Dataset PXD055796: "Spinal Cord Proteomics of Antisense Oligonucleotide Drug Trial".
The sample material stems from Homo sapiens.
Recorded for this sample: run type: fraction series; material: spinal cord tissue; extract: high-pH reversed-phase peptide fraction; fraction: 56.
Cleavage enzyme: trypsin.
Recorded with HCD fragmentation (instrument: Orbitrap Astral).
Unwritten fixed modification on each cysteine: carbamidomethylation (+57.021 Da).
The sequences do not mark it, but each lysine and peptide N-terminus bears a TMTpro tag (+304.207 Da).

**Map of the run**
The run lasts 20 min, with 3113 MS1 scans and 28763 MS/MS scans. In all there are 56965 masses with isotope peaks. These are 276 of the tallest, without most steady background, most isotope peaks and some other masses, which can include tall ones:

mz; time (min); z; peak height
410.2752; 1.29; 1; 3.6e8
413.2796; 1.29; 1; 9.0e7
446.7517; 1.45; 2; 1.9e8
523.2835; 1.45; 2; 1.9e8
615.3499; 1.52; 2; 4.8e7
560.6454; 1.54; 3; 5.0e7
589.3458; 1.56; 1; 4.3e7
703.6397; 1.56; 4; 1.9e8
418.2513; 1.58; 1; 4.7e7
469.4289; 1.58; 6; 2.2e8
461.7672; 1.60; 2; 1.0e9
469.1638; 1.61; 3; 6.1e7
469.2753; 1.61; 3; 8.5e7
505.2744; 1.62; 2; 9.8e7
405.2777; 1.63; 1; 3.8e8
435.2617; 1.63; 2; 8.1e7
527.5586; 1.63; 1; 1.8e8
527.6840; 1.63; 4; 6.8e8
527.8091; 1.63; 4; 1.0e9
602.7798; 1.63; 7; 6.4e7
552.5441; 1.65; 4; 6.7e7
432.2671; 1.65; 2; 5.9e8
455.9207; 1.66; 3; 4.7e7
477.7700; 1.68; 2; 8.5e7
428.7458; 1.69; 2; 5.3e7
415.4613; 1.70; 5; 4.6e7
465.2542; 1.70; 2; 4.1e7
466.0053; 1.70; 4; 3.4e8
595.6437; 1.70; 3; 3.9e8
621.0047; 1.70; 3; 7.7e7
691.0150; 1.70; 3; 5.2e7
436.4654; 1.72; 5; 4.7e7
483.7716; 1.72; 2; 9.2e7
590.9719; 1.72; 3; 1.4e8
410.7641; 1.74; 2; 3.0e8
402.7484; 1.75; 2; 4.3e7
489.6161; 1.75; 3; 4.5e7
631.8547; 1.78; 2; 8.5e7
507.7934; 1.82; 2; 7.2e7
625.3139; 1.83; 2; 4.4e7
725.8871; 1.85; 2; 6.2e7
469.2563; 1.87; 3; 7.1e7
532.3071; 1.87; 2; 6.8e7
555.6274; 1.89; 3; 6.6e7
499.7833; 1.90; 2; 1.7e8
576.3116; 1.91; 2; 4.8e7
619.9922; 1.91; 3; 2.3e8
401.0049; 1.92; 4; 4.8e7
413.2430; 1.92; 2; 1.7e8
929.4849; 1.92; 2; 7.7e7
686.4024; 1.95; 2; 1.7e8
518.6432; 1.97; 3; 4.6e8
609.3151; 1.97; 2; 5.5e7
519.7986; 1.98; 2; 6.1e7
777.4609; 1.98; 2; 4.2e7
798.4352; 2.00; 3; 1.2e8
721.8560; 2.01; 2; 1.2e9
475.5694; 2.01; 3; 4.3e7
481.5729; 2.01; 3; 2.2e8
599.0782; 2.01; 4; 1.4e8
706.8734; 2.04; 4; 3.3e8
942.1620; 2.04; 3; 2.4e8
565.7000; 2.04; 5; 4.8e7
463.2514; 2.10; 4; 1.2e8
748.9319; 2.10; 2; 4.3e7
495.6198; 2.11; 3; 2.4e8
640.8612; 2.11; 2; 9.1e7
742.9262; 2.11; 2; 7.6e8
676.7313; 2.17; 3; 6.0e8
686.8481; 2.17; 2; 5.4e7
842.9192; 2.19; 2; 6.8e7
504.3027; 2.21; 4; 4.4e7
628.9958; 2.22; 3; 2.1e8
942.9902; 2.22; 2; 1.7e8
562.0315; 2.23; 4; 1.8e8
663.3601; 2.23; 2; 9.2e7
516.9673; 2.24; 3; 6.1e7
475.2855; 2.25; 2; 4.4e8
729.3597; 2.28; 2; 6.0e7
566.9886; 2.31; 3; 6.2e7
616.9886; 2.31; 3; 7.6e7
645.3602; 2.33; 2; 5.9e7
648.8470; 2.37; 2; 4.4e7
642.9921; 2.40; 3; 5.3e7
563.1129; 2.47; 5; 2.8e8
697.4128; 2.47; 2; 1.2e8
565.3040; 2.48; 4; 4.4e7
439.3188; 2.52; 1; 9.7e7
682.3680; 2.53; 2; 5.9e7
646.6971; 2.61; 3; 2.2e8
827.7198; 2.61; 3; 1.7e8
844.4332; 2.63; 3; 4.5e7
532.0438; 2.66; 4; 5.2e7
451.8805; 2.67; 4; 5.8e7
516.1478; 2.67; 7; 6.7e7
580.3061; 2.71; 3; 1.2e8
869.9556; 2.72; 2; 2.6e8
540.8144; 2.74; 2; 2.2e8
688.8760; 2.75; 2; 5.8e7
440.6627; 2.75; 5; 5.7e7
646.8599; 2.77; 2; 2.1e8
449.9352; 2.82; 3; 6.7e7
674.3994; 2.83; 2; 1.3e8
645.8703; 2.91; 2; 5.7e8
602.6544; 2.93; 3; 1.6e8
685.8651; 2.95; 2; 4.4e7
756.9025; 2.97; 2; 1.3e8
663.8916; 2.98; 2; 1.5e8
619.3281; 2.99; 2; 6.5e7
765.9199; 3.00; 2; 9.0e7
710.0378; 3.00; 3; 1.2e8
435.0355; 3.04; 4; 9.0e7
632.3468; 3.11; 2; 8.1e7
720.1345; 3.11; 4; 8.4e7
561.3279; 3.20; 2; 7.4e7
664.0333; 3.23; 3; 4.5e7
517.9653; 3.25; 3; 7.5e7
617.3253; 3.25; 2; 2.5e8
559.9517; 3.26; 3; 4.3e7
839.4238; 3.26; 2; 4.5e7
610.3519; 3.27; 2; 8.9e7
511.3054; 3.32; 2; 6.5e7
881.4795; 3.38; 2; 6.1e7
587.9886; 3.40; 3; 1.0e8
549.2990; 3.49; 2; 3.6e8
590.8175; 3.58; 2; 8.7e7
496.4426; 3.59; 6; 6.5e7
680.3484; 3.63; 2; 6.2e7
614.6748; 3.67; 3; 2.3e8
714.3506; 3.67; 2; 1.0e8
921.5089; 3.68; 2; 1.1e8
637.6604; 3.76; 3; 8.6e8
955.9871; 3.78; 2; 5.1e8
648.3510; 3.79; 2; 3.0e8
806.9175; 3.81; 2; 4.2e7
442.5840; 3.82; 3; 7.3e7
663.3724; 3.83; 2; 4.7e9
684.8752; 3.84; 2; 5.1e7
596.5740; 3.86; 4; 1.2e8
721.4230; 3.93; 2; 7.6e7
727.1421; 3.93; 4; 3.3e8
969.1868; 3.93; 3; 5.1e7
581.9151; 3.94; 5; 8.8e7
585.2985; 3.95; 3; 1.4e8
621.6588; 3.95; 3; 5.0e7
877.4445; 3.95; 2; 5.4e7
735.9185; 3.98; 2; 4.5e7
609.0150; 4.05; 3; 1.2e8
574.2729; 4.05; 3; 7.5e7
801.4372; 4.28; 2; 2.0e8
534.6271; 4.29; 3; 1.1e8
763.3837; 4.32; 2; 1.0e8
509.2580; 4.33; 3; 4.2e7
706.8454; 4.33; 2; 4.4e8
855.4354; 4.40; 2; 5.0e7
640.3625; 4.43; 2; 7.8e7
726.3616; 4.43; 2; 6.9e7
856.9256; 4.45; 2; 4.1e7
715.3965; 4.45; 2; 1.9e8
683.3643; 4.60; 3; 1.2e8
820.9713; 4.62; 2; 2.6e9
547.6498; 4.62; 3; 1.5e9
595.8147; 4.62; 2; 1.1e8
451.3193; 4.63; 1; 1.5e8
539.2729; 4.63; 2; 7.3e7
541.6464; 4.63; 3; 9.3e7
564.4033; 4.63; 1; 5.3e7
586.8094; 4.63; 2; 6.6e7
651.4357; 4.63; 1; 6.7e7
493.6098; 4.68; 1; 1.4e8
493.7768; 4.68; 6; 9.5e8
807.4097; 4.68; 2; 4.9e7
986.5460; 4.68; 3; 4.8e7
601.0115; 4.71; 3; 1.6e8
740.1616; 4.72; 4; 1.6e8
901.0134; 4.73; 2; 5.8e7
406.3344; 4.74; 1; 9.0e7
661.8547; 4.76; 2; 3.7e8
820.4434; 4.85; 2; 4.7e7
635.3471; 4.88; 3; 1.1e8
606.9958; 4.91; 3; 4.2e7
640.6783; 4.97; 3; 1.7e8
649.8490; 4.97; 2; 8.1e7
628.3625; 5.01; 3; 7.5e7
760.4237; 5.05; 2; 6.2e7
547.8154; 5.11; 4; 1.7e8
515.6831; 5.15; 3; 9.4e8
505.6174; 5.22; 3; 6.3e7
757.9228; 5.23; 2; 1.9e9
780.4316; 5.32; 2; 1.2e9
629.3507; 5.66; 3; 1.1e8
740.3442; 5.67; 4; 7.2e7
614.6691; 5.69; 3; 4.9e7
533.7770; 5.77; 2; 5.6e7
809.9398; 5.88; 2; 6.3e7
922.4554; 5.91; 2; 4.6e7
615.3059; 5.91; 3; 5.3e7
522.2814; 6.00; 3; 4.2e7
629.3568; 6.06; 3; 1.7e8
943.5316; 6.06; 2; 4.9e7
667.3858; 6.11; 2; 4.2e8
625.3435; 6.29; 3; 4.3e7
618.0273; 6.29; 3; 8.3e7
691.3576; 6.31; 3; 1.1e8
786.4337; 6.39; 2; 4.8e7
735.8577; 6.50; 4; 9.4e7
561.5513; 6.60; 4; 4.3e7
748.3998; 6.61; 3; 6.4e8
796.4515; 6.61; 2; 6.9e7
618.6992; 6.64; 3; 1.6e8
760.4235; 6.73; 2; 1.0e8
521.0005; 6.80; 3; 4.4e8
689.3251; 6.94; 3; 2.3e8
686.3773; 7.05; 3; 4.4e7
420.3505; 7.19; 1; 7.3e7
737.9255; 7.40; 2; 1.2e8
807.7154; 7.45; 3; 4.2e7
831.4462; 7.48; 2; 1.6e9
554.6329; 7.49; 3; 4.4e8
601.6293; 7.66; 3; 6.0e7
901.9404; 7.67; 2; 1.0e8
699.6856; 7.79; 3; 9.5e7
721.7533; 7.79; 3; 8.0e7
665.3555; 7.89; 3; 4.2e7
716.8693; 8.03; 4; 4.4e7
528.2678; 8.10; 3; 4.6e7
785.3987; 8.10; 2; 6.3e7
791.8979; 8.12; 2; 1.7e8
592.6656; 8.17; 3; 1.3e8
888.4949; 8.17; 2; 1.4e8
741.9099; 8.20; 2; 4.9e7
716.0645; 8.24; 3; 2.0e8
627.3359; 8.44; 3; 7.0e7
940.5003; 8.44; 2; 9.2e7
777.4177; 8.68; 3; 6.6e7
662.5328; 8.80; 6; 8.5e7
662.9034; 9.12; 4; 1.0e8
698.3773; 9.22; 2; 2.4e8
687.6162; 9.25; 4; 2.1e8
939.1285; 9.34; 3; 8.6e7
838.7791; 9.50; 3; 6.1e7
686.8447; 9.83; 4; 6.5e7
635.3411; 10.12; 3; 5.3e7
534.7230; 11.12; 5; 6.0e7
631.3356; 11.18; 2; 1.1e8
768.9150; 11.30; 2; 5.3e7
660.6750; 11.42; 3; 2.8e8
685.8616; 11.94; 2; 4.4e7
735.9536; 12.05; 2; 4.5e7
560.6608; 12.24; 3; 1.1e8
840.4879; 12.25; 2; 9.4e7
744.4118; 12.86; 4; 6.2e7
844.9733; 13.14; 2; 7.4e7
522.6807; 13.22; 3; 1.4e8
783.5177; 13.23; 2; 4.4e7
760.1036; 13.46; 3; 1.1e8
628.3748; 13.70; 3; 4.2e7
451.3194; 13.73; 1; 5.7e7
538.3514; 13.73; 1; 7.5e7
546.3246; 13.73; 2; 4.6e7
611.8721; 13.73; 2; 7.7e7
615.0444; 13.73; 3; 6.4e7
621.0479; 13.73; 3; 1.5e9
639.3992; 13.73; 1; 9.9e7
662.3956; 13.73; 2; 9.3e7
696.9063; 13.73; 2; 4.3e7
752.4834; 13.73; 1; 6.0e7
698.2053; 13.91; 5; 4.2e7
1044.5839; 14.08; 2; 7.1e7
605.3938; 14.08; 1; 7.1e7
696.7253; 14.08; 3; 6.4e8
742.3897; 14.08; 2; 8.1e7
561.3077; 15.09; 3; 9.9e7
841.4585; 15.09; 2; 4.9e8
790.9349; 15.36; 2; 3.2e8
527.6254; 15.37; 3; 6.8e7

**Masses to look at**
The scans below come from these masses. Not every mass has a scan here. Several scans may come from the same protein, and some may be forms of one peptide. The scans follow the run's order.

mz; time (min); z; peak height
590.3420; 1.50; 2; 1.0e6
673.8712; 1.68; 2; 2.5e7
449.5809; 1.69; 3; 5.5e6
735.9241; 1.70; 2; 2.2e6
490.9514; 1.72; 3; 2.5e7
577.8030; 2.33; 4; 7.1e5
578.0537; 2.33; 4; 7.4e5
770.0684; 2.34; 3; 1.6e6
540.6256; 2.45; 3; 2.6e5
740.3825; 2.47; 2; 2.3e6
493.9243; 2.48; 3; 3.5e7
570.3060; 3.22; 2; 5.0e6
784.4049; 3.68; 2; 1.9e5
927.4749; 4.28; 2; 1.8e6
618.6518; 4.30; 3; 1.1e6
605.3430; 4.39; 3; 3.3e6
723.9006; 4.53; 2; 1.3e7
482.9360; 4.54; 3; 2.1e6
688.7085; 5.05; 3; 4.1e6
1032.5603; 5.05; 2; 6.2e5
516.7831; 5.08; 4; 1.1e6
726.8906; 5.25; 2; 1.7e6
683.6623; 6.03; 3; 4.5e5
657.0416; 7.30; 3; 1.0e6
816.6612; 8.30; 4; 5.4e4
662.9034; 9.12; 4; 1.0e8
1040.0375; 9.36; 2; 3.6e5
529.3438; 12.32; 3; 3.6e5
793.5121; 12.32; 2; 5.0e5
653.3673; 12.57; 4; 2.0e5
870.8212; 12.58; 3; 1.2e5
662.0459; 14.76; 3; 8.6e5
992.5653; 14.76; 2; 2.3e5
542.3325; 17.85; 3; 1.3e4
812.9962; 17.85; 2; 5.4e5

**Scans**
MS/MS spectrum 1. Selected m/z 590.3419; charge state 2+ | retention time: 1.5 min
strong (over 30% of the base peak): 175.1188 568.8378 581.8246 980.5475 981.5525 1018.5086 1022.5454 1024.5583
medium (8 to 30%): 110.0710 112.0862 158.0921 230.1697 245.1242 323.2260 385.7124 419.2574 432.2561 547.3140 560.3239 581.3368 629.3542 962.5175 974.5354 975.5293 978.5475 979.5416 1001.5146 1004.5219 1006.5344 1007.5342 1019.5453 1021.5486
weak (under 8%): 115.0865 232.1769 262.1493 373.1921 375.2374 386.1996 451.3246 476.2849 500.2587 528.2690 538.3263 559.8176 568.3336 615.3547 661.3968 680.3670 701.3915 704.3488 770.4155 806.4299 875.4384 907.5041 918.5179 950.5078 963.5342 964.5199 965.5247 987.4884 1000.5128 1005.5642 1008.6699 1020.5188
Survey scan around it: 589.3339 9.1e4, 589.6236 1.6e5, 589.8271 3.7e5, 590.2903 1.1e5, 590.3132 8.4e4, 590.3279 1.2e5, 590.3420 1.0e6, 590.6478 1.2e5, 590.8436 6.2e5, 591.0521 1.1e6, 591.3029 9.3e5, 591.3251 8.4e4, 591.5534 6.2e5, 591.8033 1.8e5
What each peak is: y1 +R (175.12), y2 +S (262.15), y3 +L (375.24), y4 +T (476.28), b1 +N (419.26), b2 +Q (547.31), b5 +R[+0.9840]TL (918.52), b6 +S (1005.56), y1-NH3 (158.09), y2-NH3 (245.12), y5-H2O (615.35), parent-H2O^2 (581.34), parent-NH3^2 (581.82), R-NH3 immonium (112.09)
Shortlist:
1. NQR[+0.9840]TLSR (more likely than not, 80%)
2. NQ[+0.9840]RTLSR (less likely, 5%)
These differ only in where the modification sits.
From: CLIP-associating protein 2 (CLASP2, O75122)

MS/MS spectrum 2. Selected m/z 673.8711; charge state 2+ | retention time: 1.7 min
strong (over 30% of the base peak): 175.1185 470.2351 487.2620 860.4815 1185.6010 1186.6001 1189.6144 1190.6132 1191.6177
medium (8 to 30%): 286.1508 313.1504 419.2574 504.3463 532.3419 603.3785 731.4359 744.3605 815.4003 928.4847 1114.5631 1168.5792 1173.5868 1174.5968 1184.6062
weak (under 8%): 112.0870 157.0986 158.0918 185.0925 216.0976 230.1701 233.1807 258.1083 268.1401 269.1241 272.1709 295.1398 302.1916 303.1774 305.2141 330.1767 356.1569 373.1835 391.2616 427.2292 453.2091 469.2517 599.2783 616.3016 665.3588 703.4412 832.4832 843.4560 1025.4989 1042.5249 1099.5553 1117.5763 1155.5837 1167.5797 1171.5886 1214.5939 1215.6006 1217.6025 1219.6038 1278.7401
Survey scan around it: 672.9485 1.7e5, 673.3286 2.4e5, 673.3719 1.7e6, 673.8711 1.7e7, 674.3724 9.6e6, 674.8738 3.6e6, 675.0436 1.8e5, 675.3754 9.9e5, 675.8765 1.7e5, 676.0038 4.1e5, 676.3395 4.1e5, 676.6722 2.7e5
What each peak is: y1 +R (175.12), y2 +Q (303.18), y4 +PS (487.26), y5 +E (616.30), y6 +Q (744.36), y7 +A (815.40), y8 +L (928.48), b1 +N (419.26), b2 +L (532.34), b3 +A (603.38), b4 +Q (731.44), b5 +E (860.48), y1-NH3 (158.09), y2-NH3 (286.15), y3-NH3 (373.18), y4-H2O (469.25), y4-NH3 (470.24), y5-NH3 (599.28), b5-NH3 (843.46), a1 (391.26), a2 (504.35), a4 (703.44), a5 (832.48), parent-NH3^2 (665.36), PS-CO internal (157.10), PS internal (185.09), SQ internal (216.10), QE internal (258.11), PSQ-H2O internal (295.14), PSQ internal (313.15), R-NH3 immonium (112.09), intact tag (305.21)
Shortlist:
1. NLAQEPSQR (almost certain, 99%)
From: Lethal(2) giant larvae protein homolog 1 (LLGL1, Q15334)

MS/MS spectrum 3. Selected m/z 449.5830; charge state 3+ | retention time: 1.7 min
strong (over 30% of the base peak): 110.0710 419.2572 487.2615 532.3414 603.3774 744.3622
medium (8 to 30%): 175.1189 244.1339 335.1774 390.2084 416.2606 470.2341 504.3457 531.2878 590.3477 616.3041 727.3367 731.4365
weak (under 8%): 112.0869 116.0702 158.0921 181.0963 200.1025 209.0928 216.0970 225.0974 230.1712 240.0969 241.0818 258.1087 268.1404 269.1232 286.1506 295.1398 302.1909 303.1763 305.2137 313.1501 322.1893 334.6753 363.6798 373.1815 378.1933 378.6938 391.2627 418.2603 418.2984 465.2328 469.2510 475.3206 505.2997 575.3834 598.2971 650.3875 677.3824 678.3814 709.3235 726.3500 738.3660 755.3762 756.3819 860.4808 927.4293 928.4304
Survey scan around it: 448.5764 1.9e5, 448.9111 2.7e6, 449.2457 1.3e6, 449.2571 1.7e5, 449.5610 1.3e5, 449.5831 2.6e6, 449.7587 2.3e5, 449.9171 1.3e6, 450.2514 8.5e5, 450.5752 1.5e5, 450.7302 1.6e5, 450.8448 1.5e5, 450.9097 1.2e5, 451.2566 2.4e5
Same neutral mass as scan 2, at another charge and at about the same time. Recurring here: scan 2's b3, b4, b5, y1, y2, y4, y5 and y6.
What each peak is: y1 +R (175.12), y2 +Q (303.18), y3 +S (390.21), y4 +P (487.26), y4^2 (244.13), y5 +E (616.30), y6 +Q (744.36), b1 +N (419.26), b2 +L (532.34), b3 +A (603.38), b4 +Q (731.44), b5 +E (860.48), y1-NH3 (158.09), y2-NH3 (286.15), y3-NH3 (373.18), y4-H2O (469.25), y4-NH3 (470.23), y5-H2O (598.30), y6-H2O (726.35), y6-NH3 (727.34), y6-H2O^2 (363.68), a1 (391.26), a2 (504.35), a3 (575.38), AQ internal (200.10), SQ internal (216.10), QE-H2O internal (240.10), QE internal (258.11), PSQ-H2O internal (295.14), PSQ internal (313.15), R-NH3 immonium (112.09), intact tag (305.21)
Shortlist:
1. NLAQEPSQR (almost certain, 99%)
From: Lethal(2) giant larvae protein homolog 1 (LLGL1, Q15334)
Likely interfering peptide: LGDSHDLQR (3+), giving y3 (416.26), b2 (475.32), y4 (531.29), b3 (590.35), b4 (677.38), y6 (755.38), y8 (927.43)

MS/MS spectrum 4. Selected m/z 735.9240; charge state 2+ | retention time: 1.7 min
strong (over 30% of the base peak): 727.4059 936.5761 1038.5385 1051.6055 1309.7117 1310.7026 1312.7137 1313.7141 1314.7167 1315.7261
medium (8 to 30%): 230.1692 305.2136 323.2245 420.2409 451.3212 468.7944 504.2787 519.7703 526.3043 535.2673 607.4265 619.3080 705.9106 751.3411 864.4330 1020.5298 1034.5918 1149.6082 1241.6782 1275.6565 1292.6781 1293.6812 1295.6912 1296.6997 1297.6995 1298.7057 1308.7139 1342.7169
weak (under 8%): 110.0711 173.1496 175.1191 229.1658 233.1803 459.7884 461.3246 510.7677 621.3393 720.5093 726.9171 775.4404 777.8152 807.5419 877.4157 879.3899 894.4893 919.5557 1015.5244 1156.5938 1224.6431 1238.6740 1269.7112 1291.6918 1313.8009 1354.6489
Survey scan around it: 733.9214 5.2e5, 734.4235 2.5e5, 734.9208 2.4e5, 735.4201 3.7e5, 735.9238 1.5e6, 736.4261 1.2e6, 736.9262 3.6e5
What each peak is: y1 +K (451.32), y2 +R (607.43), y3 +L (720.51), y4 +S (807.54), y5 +E (936.58), y5^2 (468.79), y6 +D (1051.61), y6^2 (526.30), b1 +D (420.24), b2 +D (535.27), b4 +ES (751.34), b5 +L (864.43), b6 +R (1020.53), b6^2 (510.77), y5-NH3 (919.56), y5-H2O^2 (459.79), y6-NH3 (1034.59), parent-H2O^2 (726.92), parent-NH3^2 (727.41), intact tag (305.21)
Shortlist:
1. DDESLRK (almost certain, 99%)
From: Rho GDP-dissociation inhibitor 1 (ARHGDIA, P52565)

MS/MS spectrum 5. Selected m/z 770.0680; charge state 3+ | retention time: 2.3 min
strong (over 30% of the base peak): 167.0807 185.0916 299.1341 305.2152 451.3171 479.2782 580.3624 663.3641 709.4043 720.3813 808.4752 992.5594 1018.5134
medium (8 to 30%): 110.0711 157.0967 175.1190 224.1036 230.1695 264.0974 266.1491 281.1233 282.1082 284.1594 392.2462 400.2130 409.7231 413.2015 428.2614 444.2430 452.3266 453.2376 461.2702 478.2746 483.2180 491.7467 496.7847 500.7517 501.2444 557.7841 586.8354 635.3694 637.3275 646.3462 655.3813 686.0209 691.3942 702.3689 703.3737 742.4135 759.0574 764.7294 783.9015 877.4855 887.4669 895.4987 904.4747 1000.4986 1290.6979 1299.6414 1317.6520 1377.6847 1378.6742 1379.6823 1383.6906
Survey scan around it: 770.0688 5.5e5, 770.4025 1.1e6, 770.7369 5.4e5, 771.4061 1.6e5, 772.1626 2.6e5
What each peak is: y1 +K (451.32), y2 +E (580.36), y3 +E (709.40), y4 +V (808.48), y5 +S (895.50), y6 +P (992.56), y6^2 (496.78), y9 +PSN (1290.70), b1 +S (392.25), b2 +S (479.28), b4 +PS (663.36), b5 +G (720.38), b7 +PS (904.47), b8 +N (1018.51), y3-H2O (691.39), y5-H2O (877.49), y9-NH3^2 (637.33), b2-H2O (461.27), b5-H2O (702.37), b8-H2O (1000.50), a4 (635.37), SP-CO internal (157.10), SP-H2O internal (167.08), SP internal (185.09), PSV-H2O internal (266.15), PSN-H2O internal (281.12), PSV internal (284.16), PSN internal (299.13), PSVE internal (413.20), PSNPS internal (483.22), intact tag (305.22)
Shortlist:
1. SSPSGPSNPSNPSVEEK (almost certain, 99%)
From: BRI3-binding protein (BRI3BP, Q8WY22)

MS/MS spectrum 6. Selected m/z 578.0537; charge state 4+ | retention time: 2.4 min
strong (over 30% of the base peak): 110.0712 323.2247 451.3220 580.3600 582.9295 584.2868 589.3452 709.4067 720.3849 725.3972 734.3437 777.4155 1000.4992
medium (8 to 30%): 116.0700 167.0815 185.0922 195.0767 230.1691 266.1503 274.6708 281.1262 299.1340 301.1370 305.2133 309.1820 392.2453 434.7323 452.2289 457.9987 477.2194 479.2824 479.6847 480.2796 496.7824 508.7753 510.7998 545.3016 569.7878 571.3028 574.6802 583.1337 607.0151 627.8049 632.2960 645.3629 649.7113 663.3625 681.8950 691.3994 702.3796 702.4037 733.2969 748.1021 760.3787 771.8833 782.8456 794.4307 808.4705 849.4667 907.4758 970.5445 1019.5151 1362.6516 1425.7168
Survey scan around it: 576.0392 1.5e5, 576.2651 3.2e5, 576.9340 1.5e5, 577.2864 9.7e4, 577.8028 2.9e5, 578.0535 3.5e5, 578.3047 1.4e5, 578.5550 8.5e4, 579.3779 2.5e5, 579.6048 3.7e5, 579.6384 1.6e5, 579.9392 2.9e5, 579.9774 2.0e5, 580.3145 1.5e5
What each peak is: y1 +K (451.32), y2 +E (580.36), y3 +E (709.41), y4 +V (808.47), y6^2 +PS (496.78), b1 +S (392.25), b2 +S (479.28), b4 +PS (663.36), b5 +G (720.38), y3-H2O (691.40), b4-H2O (645.36), b5-H2O (702.38), b8-H2O (1000.50), PSN-H2O internal (281.13), PSN internal (299.13), intact tag (305.21)
Shortlist:
1. SSPSGPSNPSNPSVEEK at M+1 (almost certain, 99%)
From: BRI3-binding protein (BRI3BP, Q8WY22)

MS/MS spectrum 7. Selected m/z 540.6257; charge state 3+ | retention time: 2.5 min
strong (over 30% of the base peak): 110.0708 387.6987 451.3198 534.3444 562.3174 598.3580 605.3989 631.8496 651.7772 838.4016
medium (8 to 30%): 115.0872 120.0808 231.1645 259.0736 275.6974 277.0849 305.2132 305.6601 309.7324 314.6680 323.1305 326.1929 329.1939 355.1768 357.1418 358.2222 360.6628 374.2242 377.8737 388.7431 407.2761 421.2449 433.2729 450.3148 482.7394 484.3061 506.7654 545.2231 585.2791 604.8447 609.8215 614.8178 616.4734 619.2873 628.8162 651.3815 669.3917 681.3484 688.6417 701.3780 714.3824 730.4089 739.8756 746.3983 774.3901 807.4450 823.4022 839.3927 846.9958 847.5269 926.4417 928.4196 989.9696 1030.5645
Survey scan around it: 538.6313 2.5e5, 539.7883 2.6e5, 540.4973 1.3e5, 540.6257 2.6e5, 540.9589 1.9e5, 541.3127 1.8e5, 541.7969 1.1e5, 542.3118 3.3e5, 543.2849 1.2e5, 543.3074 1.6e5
What each peak is: y1 +K (451.32), y2 +M[+15.9949] (598.36), y3 +A (669.39), b1 +Q (433.27), b2 +E (562.32), b4 +M[+15.9949]E (838.40), y3-CH4SO (605.40), y3-H2O (651.38), y5-CH4SO (847.53), a3 (681.35), intact tag (305.21)
Shortlist:
1. QEM[+15.9949]ELAM[+15.9949]K (almost certain, 99%)
From: Protein RUFY3 (RUFY3, Q7L099)

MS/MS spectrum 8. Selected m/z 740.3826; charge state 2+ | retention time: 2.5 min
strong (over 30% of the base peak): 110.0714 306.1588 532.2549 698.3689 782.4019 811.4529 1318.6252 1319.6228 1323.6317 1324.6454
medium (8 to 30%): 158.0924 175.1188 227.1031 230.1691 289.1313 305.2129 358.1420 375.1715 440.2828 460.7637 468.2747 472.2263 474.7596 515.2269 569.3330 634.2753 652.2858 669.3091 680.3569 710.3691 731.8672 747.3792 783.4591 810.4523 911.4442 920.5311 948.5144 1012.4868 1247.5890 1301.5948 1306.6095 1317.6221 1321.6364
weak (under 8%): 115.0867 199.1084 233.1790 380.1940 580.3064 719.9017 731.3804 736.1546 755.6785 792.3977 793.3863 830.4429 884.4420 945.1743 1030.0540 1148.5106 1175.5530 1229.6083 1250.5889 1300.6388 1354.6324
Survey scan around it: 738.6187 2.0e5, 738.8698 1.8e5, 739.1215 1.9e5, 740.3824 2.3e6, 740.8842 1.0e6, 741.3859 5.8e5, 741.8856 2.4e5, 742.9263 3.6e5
What each peak is: y1 +R (175.12), y2 +M (306.16), y4 +PE (532.25), y5 +H (669.31), y6 +I (782.40), y7 +E (911.44), y8 +T (1012.49), b1 +Y (468.27), b2 +T (569.33), b3 +E (698.37), b4 +I (811.45), b5 +H (948.51), b5^2 (474.76), y1-NH3 (158.09), y2-NH3 (289.13), y4-NH3 (515.23), y5-NH3 (652.29), b3-H2O (680.36), a1 (440.28), a4 (783.46), parent-H2O^2 (731.38), parent-NH3^2 (731.87), PE-CO internal (199.11), PE internal (227.10), PEM internal (358.14), EIH internal (380.19), H immonium (110.07), intact tag (305.21)
Shortlist:
1. YTEIHPEMR (almost certain, 99%)
From: ADP-ribosyl cyclase/cyclic ADP-ribose hydrolase 1 (CD38, P28907)

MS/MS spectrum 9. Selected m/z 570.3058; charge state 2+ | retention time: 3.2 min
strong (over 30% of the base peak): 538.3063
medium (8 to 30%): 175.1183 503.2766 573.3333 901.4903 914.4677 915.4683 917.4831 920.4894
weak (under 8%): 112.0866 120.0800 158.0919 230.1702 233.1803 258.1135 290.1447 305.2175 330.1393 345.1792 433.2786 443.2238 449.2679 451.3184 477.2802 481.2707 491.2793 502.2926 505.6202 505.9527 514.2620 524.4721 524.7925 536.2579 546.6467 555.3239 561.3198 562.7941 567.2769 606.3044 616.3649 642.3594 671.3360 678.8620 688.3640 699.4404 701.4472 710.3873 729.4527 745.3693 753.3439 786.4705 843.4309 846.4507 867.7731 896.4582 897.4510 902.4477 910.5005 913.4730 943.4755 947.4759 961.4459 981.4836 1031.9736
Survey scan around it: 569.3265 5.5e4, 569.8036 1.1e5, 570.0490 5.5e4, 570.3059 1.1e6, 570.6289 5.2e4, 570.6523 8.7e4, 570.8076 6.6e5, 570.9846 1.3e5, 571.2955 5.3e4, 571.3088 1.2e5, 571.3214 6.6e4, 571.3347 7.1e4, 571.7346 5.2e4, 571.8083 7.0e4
What each peak is: y1 +R (175.12), y2 +D (290.14), y5 +LLG (573.33), y6 +D (688.36), b2 +M[+15.9949]D (567.28), y1-NH3 (158.09), y3-NH3 (330.14), y4-NH3 (443.22), y5-H2O (555.32), y6-NH3 (671.34), b2-CH4SO (503.28), b3-CH4SO (616.36), b5-CH4SO (786.47), b6-CH4SO (901.49), b6-H2O (947.48), parent-CH4SO^2 (538.31), R-NH3 immonium (112.09)
Shortlist:
1. M[+15.9949]DLLGDR (almost certain, 98%)
From: Amine oxidase [flavin-containing] B (MAOB, P27338)

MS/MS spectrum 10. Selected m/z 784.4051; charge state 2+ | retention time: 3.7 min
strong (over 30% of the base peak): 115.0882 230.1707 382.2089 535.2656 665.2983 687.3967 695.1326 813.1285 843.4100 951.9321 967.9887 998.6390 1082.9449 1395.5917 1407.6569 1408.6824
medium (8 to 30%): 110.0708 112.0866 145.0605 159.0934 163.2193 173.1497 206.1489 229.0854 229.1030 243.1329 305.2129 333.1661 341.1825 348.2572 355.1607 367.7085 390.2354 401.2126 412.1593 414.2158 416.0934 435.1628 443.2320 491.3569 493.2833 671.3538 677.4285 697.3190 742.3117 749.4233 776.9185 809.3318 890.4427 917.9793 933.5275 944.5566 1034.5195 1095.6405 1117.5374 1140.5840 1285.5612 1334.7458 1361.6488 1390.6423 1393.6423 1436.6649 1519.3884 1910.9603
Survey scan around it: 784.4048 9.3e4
What each peak is: y4 (535.27), R-NH3 immonium (112.09), W immonium (159.09), intact tag (305.21)
Shortlist:
1. LEEGQATSWSR (about even, 60%)
From: Diacylglycerol lipase-alpha (DAGLA, Q9Y4D2), if the peptide is right

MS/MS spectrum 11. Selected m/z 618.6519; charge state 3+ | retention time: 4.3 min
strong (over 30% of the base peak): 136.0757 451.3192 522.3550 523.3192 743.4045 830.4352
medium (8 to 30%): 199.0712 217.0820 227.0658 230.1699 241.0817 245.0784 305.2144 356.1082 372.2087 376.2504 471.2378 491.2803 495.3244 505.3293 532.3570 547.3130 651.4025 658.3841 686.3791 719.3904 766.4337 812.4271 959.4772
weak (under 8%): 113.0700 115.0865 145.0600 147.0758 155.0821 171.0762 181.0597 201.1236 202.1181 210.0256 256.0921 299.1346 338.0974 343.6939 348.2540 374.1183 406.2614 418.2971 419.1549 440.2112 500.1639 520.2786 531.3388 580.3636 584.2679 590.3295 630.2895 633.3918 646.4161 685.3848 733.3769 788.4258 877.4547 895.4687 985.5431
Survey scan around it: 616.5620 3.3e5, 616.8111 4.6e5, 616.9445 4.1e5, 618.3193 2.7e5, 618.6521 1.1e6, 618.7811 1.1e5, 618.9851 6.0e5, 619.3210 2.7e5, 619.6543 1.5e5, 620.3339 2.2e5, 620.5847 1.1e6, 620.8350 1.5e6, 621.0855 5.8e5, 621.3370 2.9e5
What each peak is: y1 +K (451.32), y2 +A (522.36), y3 +E (651.40), y5 +ED (895.47), b1 +A (376.25), b2 +F (523.32), b3 +Y (686.38), b4 +G (743.40), b5 +S (830.44), b6 +E (959.48), y2-NH3 (505.33), y3-H2O (633.39), y5-H2O (877.45), b5-H2O (812.43), a1 (348.25), a2 (495.32), a3 (658.38), GS internal (145.06), SE-H2O internal (199.07), SE internal (217.08), ED-H2O internal (227.07), ED internal (245.08), EED-H2O internal (356.11), EED internal (374.12), Y immonium (136.08), intact tag (305.21)
Shortlist:
1. AFYGSEEDEAK (almost certain, 99%)
From: AP-3 complex subunit beta-2 (AP3B2, Q13367)

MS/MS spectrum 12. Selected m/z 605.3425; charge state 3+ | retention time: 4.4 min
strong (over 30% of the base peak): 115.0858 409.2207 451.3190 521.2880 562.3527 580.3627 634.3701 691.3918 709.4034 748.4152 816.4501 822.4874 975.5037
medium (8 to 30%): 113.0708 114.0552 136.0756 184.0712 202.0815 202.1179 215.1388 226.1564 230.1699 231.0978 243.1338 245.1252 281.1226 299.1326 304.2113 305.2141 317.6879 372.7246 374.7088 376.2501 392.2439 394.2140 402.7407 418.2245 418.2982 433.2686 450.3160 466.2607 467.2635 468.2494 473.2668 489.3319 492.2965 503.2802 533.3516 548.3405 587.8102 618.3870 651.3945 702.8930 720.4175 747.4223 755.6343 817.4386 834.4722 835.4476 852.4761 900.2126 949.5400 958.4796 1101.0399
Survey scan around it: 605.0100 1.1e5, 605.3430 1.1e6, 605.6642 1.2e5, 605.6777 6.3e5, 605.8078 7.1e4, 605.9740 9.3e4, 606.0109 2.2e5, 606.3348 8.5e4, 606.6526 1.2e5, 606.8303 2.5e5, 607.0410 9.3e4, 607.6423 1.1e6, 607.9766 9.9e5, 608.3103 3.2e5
What each peak is: y1 +K (451.32), y2 +E (580.36), y3 +E (709.40), y4 +L (822.49), b1 +S (392.24), b2 +E (521.29), b3 +L (634.37), b4 +N (748.42), b5 +S (835.45), y2-H2O (562.35), y3-H2O (691.39), y4-H2O^2 (402.74), b2-H2O (503.28), b5-H2O (817.44), a4 (720.42), NS-H2O internal (184.07), NS internal (202.08), EL-CO internal (215.14), EL internal (243.13), intact tag (305.21)
Shortlist:
1. SELNSRLEEK at M+1 (more likely than not, 75%)
2. SELN[+0.9840]SRLEEK (less likely, 10%)
The extra dalton could be deamidation or an isotope peak.
From: Protein RUFY3 (RUFY3, Q7L099)

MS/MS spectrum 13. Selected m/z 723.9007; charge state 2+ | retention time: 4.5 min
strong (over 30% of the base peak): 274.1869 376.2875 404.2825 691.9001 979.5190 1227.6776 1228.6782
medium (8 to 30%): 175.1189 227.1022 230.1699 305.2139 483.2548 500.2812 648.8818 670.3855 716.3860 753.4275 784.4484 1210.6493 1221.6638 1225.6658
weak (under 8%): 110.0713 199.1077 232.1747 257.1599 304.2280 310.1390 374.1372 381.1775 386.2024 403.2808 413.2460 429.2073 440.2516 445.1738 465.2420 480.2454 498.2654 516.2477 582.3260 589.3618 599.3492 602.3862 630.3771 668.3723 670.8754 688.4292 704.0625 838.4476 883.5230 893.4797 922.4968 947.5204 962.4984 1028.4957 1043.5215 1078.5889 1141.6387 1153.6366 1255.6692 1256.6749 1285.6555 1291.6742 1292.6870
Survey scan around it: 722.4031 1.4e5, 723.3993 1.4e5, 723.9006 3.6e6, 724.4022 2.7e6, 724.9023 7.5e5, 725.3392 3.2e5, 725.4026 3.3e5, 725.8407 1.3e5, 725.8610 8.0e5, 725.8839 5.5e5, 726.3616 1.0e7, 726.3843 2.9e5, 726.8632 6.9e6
What each peak is: y1 +R (175.12), y2 +V (274.19), y4 +PE (500.28), y5 +V (599.35), y6 +A (670.39), y9 +PEM[+15.9949] (1043.52), b1 +V (404.28), b3 +PE (630.38), b6 +M[+15.9949]AV (947.52), y2-NH3 (257.16), y3-NH3 (386.20), y4-NH3 (483.25), y5-NH3 (582.33), y7-CH4SO (753.43), y9-CH4SO (979.52), b5-CH4SO (784.45), b6-CH4SO (883.52), a1 (376.29), a3 (602.39), parent-CH4SO^2 (691.90), PEM[+15.9949] internal (374.14), PEM[+15.9949]A internal (445.17), intact tag (305.21)
Shortlist:
1. VPEM[+15.9949]AVPEVR (almost certain, 99%)
From: Periaxin (PRX, Q9BXM0)

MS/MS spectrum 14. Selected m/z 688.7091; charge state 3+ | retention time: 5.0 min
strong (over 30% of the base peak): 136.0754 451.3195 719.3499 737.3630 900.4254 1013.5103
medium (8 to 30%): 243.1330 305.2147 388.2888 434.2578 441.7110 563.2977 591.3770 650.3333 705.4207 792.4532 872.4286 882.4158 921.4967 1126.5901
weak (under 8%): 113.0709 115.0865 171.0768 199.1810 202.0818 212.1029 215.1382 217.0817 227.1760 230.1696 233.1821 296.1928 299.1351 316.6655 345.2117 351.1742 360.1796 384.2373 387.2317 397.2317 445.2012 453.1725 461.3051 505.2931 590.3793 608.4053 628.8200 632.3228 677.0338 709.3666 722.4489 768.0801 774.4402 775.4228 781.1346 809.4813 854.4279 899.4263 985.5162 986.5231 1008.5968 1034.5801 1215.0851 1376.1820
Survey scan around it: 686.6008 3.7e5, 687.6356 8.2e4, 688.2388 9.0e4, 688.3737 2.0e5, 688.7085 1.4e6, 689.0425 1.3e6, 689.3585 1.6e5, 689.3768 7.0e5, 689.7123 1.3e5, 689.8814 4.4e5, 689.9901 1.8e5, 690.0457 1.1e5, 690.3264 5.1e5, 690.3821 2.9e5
What each peak is: y1 +K (451.32), y2 +R[+0.9840] (608.41), y3 +N (722.45), y4 +S (809.48), b1 +E (434.26), b2 +E (563.30), b3 +S (650.33), b4 +S (737.36), b5 +Y (900.43), b6 +I (1013.51), b7 +L (1126.59), y2-NH3 (591.38), y2-NH3^2 (296.19), y3-NH3 (705.42), y4-NH3 (792.45), y5-NH3 (921.50), y6-NH3 (1034.58), b3-H2O (632.32), b4-H2O (719.35), b5-H2O (882.42), a4 (709.37), a5 (872.43), a6 (985.52), IL-CO internal (199.18), SN internal (202.08), LE-CO internal (215.14), ES internal (217.08), IL internal (227.18), LE internal (243.13), Y immonium (136.08), intact tag (305.21), a6 isotope (986.52)
Shortlist:
1. EESSYILESNR[+0.9840]K (highly likely, 90%)
From: Protein RUFY3 (RUFY3, Q7L099)

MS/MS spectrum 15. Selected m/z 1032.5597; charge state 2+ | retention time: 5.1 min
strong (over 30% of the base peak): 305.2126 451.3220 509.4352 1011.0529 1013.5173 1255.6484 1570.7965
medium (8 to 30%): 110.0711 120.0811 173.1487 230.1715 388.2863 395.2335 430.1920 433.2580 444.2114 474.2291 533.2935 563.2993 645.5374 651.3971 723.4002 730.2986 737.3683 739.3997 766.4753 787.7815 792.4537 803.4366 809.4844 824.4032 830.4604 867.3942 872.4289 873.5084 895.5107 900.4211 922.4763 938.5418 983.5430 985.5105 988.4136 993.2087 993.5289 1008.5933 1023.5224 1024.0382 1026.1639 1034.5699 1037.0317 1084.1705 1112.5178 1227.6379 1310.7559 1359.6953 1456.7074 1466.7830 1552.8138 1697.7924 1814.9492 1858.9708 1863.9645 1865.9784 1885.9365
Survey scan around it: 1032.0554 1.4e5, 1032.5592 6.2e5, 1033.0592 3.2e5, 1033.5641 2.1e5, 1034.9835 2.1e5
The same neutral mass as scan 14, in a different charge state and at about the same time. A modification may sit on another residue here, which would move the fragments between the two sites. Recurring here: that scan's b2, b4, b6, y1 and y4.
What each peak is: y1 +K (451.32), y4 +SN[+0.9840]R (809.48), b2 +EE (563.30), b4 +SS (737.37), b6 +YI (1013.52), b8 +LE (1255.65), y4-NH3 (792.45)
Shortlist:
1. EESSYILESN[+0.9840]RK (highly likely, 90%)
From: Protein RUFY3 (RUFY3, Q7L099)

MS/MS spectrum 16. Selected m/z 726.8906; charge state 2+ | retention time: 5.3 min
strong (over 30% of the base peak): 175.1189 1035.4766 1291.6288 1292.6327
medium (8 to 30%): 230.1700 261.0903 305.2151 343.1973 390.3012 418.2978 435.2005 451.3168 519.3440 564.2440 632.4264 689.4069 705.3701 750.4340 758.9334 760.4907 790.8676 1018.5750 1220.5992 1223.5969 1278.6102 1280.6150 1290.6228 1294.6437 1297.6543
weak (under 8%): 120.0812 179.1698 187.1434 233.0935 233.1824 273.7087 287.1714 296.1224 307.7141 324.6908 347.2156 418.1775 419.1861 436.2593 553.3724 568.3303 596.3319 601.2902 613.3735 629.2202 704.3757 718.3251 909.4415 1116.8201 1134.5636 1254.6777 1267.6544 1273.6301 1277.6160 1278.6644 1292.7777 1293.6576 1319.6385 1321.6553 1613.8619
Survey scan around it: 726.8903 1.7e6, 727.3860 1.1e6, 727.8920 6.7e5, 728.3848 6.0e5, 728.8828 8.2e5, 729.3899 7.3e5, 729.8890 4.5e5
What each peak is: y1 +R (175.12), y3 +ME (435.20), y4 +E (564.24), y8 (1035.48), b1 +I (418.30), b2 +T (519.34), b3 +L (632.43), b4 +Q (760.49), b6 +EE (1018.58), b8 +ME (1278.66), y3-NH3 (418.18), a1 (390.30), TLQ internal (343.20), intact tag (305.22)
Shortlist:
1. ITLQEEMER (almost certain, 99%)
From: Protein RUFY3 (RUFY3, Q7L099)

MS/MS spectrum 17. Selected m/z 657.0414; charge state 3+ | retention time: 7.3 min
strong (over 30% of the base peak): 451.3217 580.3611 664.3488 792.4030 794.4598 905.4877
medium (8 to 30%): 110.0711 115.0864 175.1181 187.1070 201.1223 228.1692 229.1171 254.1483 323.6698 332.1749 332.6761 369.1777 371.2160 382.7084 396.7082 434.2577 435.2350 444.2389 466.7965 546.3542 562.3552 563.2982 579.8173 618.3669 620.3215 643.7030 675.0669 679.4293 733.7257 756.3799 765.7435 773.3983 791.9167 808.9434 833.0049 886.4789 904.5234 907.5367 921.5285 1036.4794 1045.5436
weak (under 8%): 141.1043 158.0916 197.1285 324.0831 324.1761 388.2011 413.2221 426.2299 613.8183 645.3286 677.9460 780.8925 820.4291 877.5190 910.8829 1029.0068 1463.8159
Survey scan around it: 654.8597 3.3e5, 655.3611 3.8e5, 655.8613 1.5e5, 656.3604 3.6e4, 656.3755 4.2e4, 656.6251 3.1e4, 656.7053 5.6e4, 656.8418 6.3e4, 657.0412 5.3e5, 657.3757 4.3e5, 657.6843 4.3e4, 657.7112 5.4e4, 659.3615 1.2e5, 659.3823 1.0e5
What each peak is: y1 +K (451.32), y2 +E (580.36), y3 +V (679.43), y4 +D (794.46), y5 +L (907.54), b1 +E (434.26), b2 +E (563.30), b3 +T (664.35), b4 +Q (792.40), b5 +L (905.49), y2-H2O (562.36), LD-CO internal (201.12), LD internal (229.12)
Shortlist:
1. EETQLRLDVEK at M+1 (about even, 60%)
2. EETQ[+0.9840]LRLDVEK (less likely, 30%)
The extra dalton could be deamidation or an isotope peak.
From: Protein RUFY3 (RUFY3, Q7L099)

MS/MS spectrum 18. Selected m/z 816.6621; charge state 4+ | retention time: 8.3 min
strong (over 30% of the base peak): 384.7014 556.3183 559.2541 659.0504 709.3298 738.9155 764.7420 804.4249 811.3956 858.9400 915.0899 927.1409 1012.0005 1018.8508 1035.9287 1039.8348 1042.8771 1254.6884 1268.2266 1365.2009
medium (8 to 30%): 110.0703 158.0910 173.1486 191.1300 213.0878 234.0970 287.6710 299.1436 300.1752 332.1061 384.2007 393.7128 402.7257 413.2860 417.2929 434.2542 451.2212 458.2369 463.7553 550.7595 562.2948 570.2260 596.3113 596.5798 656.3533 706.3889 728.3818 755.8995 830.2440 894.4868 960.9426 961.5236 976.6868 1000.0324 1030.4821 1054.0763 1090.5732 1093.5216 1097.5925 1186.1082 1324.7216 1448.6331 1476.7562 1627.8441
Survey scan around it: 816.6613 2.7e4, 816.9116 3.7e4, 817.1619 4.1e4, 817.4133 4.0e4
What each peak is: y6 (706.39), b2 +NH (556.32), b4^2 +TE (393.71), b5^2 +D (451.22), b6 +E (1030.48), b7^2 +S (559.25), y1-NH3 (158.09), y16-H2O^2 (858.94), b4-H2O^2 (384.70), H immonium (110.07)
Shortlist:
1. NHTEDESLEGIQPPVGEHGLNTPFSVR (about even, 60%)
From: PDCD10 and GCKIII kinases-associated protein 1 (PGCKA1, Q8IY42), if the peptide is right

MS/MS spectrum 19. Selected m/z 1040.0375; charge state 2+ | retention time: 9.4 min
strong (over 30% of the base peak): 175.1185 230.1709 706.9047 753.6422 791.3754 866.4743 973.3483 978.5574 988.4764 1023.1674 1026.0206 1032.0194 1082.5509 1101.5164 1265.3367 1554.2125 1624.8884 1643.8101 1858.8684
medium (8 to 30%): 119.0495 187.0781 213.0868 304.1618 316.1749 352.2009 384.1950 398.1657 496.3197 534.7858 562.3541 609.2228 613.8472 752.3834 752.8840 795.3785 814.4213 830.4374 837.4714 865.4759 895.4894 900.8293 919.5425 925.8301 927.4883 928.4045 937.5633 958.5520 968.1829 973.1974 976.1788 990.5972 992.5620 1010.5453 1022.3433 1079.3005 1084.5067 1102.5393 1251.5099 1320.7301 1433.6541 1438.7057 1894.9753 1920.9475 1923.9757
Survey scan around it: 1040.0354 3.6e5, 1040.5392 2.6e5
What each peak is: y1 +R (175.12), y2 +E (304.16), y10 (1101.52), b4 (752.38), b5 +L (865.48), b6 +I (978.56)
Shortlist:
1. DNFALIPEGTNGIEER (more likely than not, 80%)
From: Dihydropyrimidinase-related protein 4 (DPYSL4, O14531), if the peptide is right

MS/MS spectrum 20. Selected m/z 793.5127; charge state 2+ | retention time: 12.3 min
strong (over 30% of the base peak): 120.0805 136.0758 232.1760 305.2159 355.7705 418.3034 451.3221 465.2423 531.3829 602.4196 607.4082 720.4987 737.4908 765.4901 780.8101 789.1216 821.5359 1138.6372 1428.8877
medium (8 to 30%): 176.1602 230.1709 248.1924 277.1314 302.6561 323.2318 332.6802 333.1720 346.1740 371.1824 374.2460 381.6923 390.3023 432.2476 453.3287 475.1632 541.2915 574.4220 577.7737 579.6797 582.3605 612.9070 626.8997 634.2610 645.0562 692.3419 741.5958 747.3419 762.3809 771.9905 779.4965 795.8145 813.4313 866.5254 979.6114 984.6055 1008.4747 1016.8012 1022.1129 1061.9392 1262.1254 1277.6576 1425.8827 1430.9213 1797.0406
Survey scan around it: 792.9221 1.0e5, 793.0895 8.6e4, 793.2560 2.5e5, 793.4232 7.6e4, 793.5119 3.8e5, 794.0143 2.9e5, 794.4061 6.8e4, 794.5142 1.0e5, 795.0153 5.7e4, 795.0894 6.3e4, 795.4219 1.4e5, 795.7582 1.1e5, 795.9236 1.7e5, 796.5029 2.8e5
What each peak is: y1 +K (451.32), y3 +GV (607.41), y4 +L (720.50), y5 +T (821.54), y6 +Y (984.61), b1 +L (418.30), b2 +L (531.38), b3 +A (602.42), b4 +Y (765.49), b5 +T (866.53), b6 +L (979.61), a1 (390.30), a3 (574.42), a4 (737.49), Y immonium (136.08), intact tag (305.22)
Shortlist:
1. LLAYTLGVK (almost certain, 99%)
From: Elongation factor 1-alpha 1 (EEF1A1, P68104) (or a close relative)

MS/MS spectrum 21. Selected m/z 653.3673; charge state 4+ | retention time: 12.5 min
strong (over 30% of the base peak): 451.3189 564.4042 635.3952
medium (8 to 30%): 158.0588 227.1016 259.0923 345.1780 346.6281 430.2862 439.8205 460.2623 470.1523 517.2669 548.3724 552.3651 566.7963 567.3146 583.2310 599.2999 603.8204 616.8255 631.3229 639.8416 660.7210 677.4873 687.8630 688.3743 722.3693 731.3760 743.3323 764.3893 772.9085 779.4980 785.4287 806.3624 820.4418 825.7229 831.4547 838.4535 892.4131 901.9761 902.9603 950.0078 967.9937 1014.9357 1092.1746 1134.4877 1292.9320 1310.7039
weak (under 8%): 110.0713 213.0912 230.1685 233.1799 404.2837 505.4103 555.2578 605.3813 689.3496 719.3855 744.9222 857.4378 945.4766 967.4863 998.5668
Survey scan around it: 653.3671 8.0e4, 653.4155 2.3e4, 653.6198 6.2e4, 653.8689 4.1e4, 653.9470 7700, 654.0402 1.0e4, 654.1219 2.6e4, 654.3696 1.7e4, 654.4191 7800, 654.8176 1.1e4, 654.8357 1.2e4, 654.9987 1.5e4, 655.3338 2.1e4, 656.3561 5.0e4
What each peak is: y1 +K (451.32), y2 +I (564.40), y3 +L (677.49), b6^2 (517.27), b7^2 +V (566.80), b8^2 +E (631.32), b9^2 +L (687.86), b10^2 +S (731.38), b12^2 +TI (838.45), b13^2 +E (902.96), b14^2 +E (967.49), b10-H2O^2 (722.37), b11-H2O^2 (772.91)
Shortlist:
1. ERGEEQVELSTIEELIK (almost certain, 99%)
From: Phospholipid transfer protein C2CD2L (C2CD2L, O14523)

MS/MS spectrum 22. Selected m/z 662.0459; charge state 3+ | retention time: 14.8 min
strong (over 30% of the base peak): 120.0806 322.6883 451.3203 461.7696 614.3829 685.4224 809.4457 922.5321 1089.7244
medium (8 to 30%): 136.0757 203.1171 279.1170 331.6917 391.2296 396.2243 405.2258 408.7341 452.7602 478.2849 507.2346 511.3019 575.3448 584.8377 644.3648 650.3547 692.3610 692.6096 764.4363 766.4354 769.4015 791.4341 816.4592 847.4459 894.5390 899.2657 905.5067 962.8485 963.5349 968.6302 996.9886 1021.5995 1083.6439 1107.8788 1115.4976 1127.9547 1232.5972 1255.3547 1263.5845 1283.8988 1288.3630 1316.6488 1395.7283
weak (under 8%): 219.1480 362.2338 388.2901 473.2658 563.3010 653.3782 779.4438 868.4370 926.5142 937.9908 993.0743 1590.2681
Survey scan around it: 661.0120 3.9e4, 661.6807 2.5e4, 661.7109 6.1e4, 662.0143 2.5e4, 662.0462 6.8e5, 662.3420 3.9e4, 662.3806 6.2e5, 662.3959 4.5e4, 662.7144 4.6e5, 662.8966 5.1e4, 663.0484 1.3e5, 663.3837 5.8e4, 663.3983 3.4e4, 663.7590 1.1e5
What each peak is: y1 +K (451.32), y2 +Y (614.38), y3 +A (685.42), y4 +M (816.46), y4^2 (408.73), y5 +F (963.53), b1 +G (362.23), b3 +VN (575.34), b5 +SF (809.45), b6 +L (922.53), b7 +V (1021.60), b4-H2O (644.36), b5-H2O (791.43), b6-NH3 (905.51), a6 (894.54), FM internal (279.12), F immonium (120.08), Y immonium (136.08)
Shortlist:
1. GVNSFLVFMAYK (almost certain, 99%)
From: Dihydropyrimidinase-related protein 4 (DPYSL4, O14531)

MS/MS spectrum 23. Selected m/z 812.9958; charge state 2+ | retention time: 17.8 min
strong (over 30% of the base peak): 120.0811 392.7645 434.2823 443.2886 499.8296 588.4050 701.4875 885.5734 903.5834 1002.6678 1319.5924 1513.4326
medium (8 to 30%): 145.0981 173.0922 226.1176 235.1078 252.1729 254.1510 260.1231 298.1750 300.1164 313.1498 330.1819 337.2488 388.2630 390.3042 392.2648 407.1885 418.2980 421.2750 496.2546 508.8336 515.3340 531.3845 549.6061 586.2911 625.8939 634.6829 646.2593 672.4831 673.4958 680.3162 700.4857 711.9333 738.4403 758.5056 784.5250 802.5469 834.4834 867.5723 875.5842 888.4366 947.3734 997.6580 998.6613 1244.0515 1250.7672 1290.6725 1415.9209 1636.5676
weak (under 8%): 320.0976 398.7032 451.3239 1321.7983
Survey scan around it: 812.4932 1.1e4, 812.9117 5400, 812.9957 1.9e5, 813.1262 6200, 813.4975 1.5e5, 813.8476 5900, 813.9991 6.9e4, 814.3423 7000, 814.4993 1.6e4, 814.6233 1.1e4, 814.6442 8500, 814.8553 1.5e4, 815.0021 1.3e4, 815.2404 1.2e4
What each peak is: b1 +L (418.30), b2 +I (531.38), b3 +G (588.41), b4 +L (701.49), b6 +TT (903.58), b9 +IFS (1250.77), b10 +A (1321.80), b5-H2O (784.53), b6-H2O (885.57), b7-H2O (998.66), a1 (390.30), a4 (673.50), a6 (875.58), SAT internal (260.12), F immonium (120.08)
Shortlist:
1. LIGLTTIFSATAL (almost certain, 99%)
From: Amine oxidase [flavin-containing] B (MAOB, P27338)

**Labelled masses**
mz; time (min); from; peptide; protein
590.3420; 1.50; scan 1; NQR[+0.9840]TLSR (site uncertain); CLASP2
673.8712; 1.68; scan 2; NLAQEPSQR; LLGL1
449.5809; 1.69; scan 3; NLAQEPSQR; LLGL1
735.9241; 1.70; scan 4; DDESLRK; ARHGDIA
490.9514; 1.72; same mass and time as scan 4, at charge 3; DDESLRK; ARHGDIA
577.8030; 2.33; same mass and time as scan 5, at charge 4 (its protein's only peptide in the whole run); SSPSGPSNPSNPSVEEK; BRI3BP (rests on one peptide)
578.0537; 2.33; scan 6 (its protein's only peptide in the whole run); SSPSGPSNPSNPSVEEK at M+1; BRI3BP (rests on one peptide)
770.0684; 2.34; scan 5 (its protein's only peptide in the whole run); SSPSGPSNPSNPSVEEK; BRI3BP (rests on one peptide)
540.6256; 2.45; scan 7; QEM[+15.9949]ELAM[+15.9949]K; RUFY3
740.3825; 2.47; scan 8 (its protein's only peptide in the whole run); YTEIHPEMR; CD38 (rests on one peptide)
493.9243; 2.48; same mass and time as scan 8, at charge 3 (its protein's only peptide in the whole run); YTEIHPEMR; CD38 (rests on one peptide)
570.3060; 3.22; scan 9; M[+15.9949]DLLGDR; MAOB
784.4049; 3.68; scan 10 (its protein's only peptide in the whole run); LEEGQATSWSR (uncertain); DAGLA, if the peptide is right (rests on one peptide)
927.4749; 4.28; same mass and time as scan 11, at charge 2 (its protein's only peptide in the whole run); AFYGSEEDEAK; AP3B2 (rests on one peptide)
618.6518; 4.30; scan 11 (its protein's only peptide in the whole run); AFYGSEEDEAK; AP3B2 (rests on one peptide)
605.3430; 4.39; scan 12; SELNSRLEEK at M+1 (uncertain); RUFY3
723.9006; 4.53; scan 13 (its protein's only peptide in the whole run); VPEM[+15.9949]AVPEVR; PRX (rests on one peptide)
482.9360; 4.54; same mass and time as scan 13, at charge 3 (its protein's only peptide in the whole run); VPEM[+15.9949]AVPEVR; PRX (rests on one peptide)
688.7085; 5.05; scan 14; EESSYILESNR[+0.9840]K; RUFY3
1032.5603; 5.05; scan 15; EESSYILESN[+0.9840]RK; RUFY3
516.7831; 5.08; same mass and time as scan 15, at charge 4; EESSYILESN[+0.9840]RK; RUFY3
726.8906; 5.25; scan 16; ITLQEEMER; RUFY3
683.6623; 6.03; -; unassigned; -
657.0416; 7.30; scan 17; EETQLRLDVEK at M+1 (uncertain); RUFY3
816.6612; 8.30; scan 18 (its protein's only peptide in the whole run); NHTEDESLEGIQPPVGEHGLNTPFSVR (uncertain); PGCKA1, if the peptide is right (rests on one peptide)
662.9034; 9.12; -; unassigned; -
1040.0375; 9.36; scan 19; DNFALIPEGTNGIEER (uncertain); DPYSL4, if the peptide is right
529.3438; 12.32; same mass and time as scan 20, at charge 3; LLAYTLGVK; EEF1A1 (or a close relative)
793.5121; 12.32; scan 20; LLAYTLGVK; EEF1A1 (or a close relative)
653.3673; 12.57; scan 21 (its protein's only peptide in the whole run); ERGEEQVELSTIEELIK; C2CD2L (rests on one peptide)
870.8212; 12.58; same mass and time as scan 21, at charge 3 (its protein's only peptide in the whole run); ERGEEQVELSTIEELIK; C2CD2L (rests on one peptide)
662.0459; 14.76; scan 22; GVNSFLVFMAYK; DPYSL4
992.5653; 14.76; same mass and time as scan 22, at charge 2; GVNSFLVFMAYK; DPYSL4
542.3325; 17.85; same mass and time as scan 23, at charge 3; LIGLTTIFSATAL; MAOB
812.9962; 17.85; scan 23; LIGLTTIFSATAL; MAOB

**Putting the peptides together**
- Scans 7, 12, 14, 15, 16 and 17: 5 peptides of Protein RUFY3 (RUFY3, Q7L099). These scans cover residues 307-315, 318-329, 351-361, 371-378 and 423-432 of its 469 residues.
- Scans 9 and 23: 2 peptides of Amine oxidase [flavin-containing] B (MAOB, P27338). These scans cover residues 222-228 and 495-507 of its 520 residues.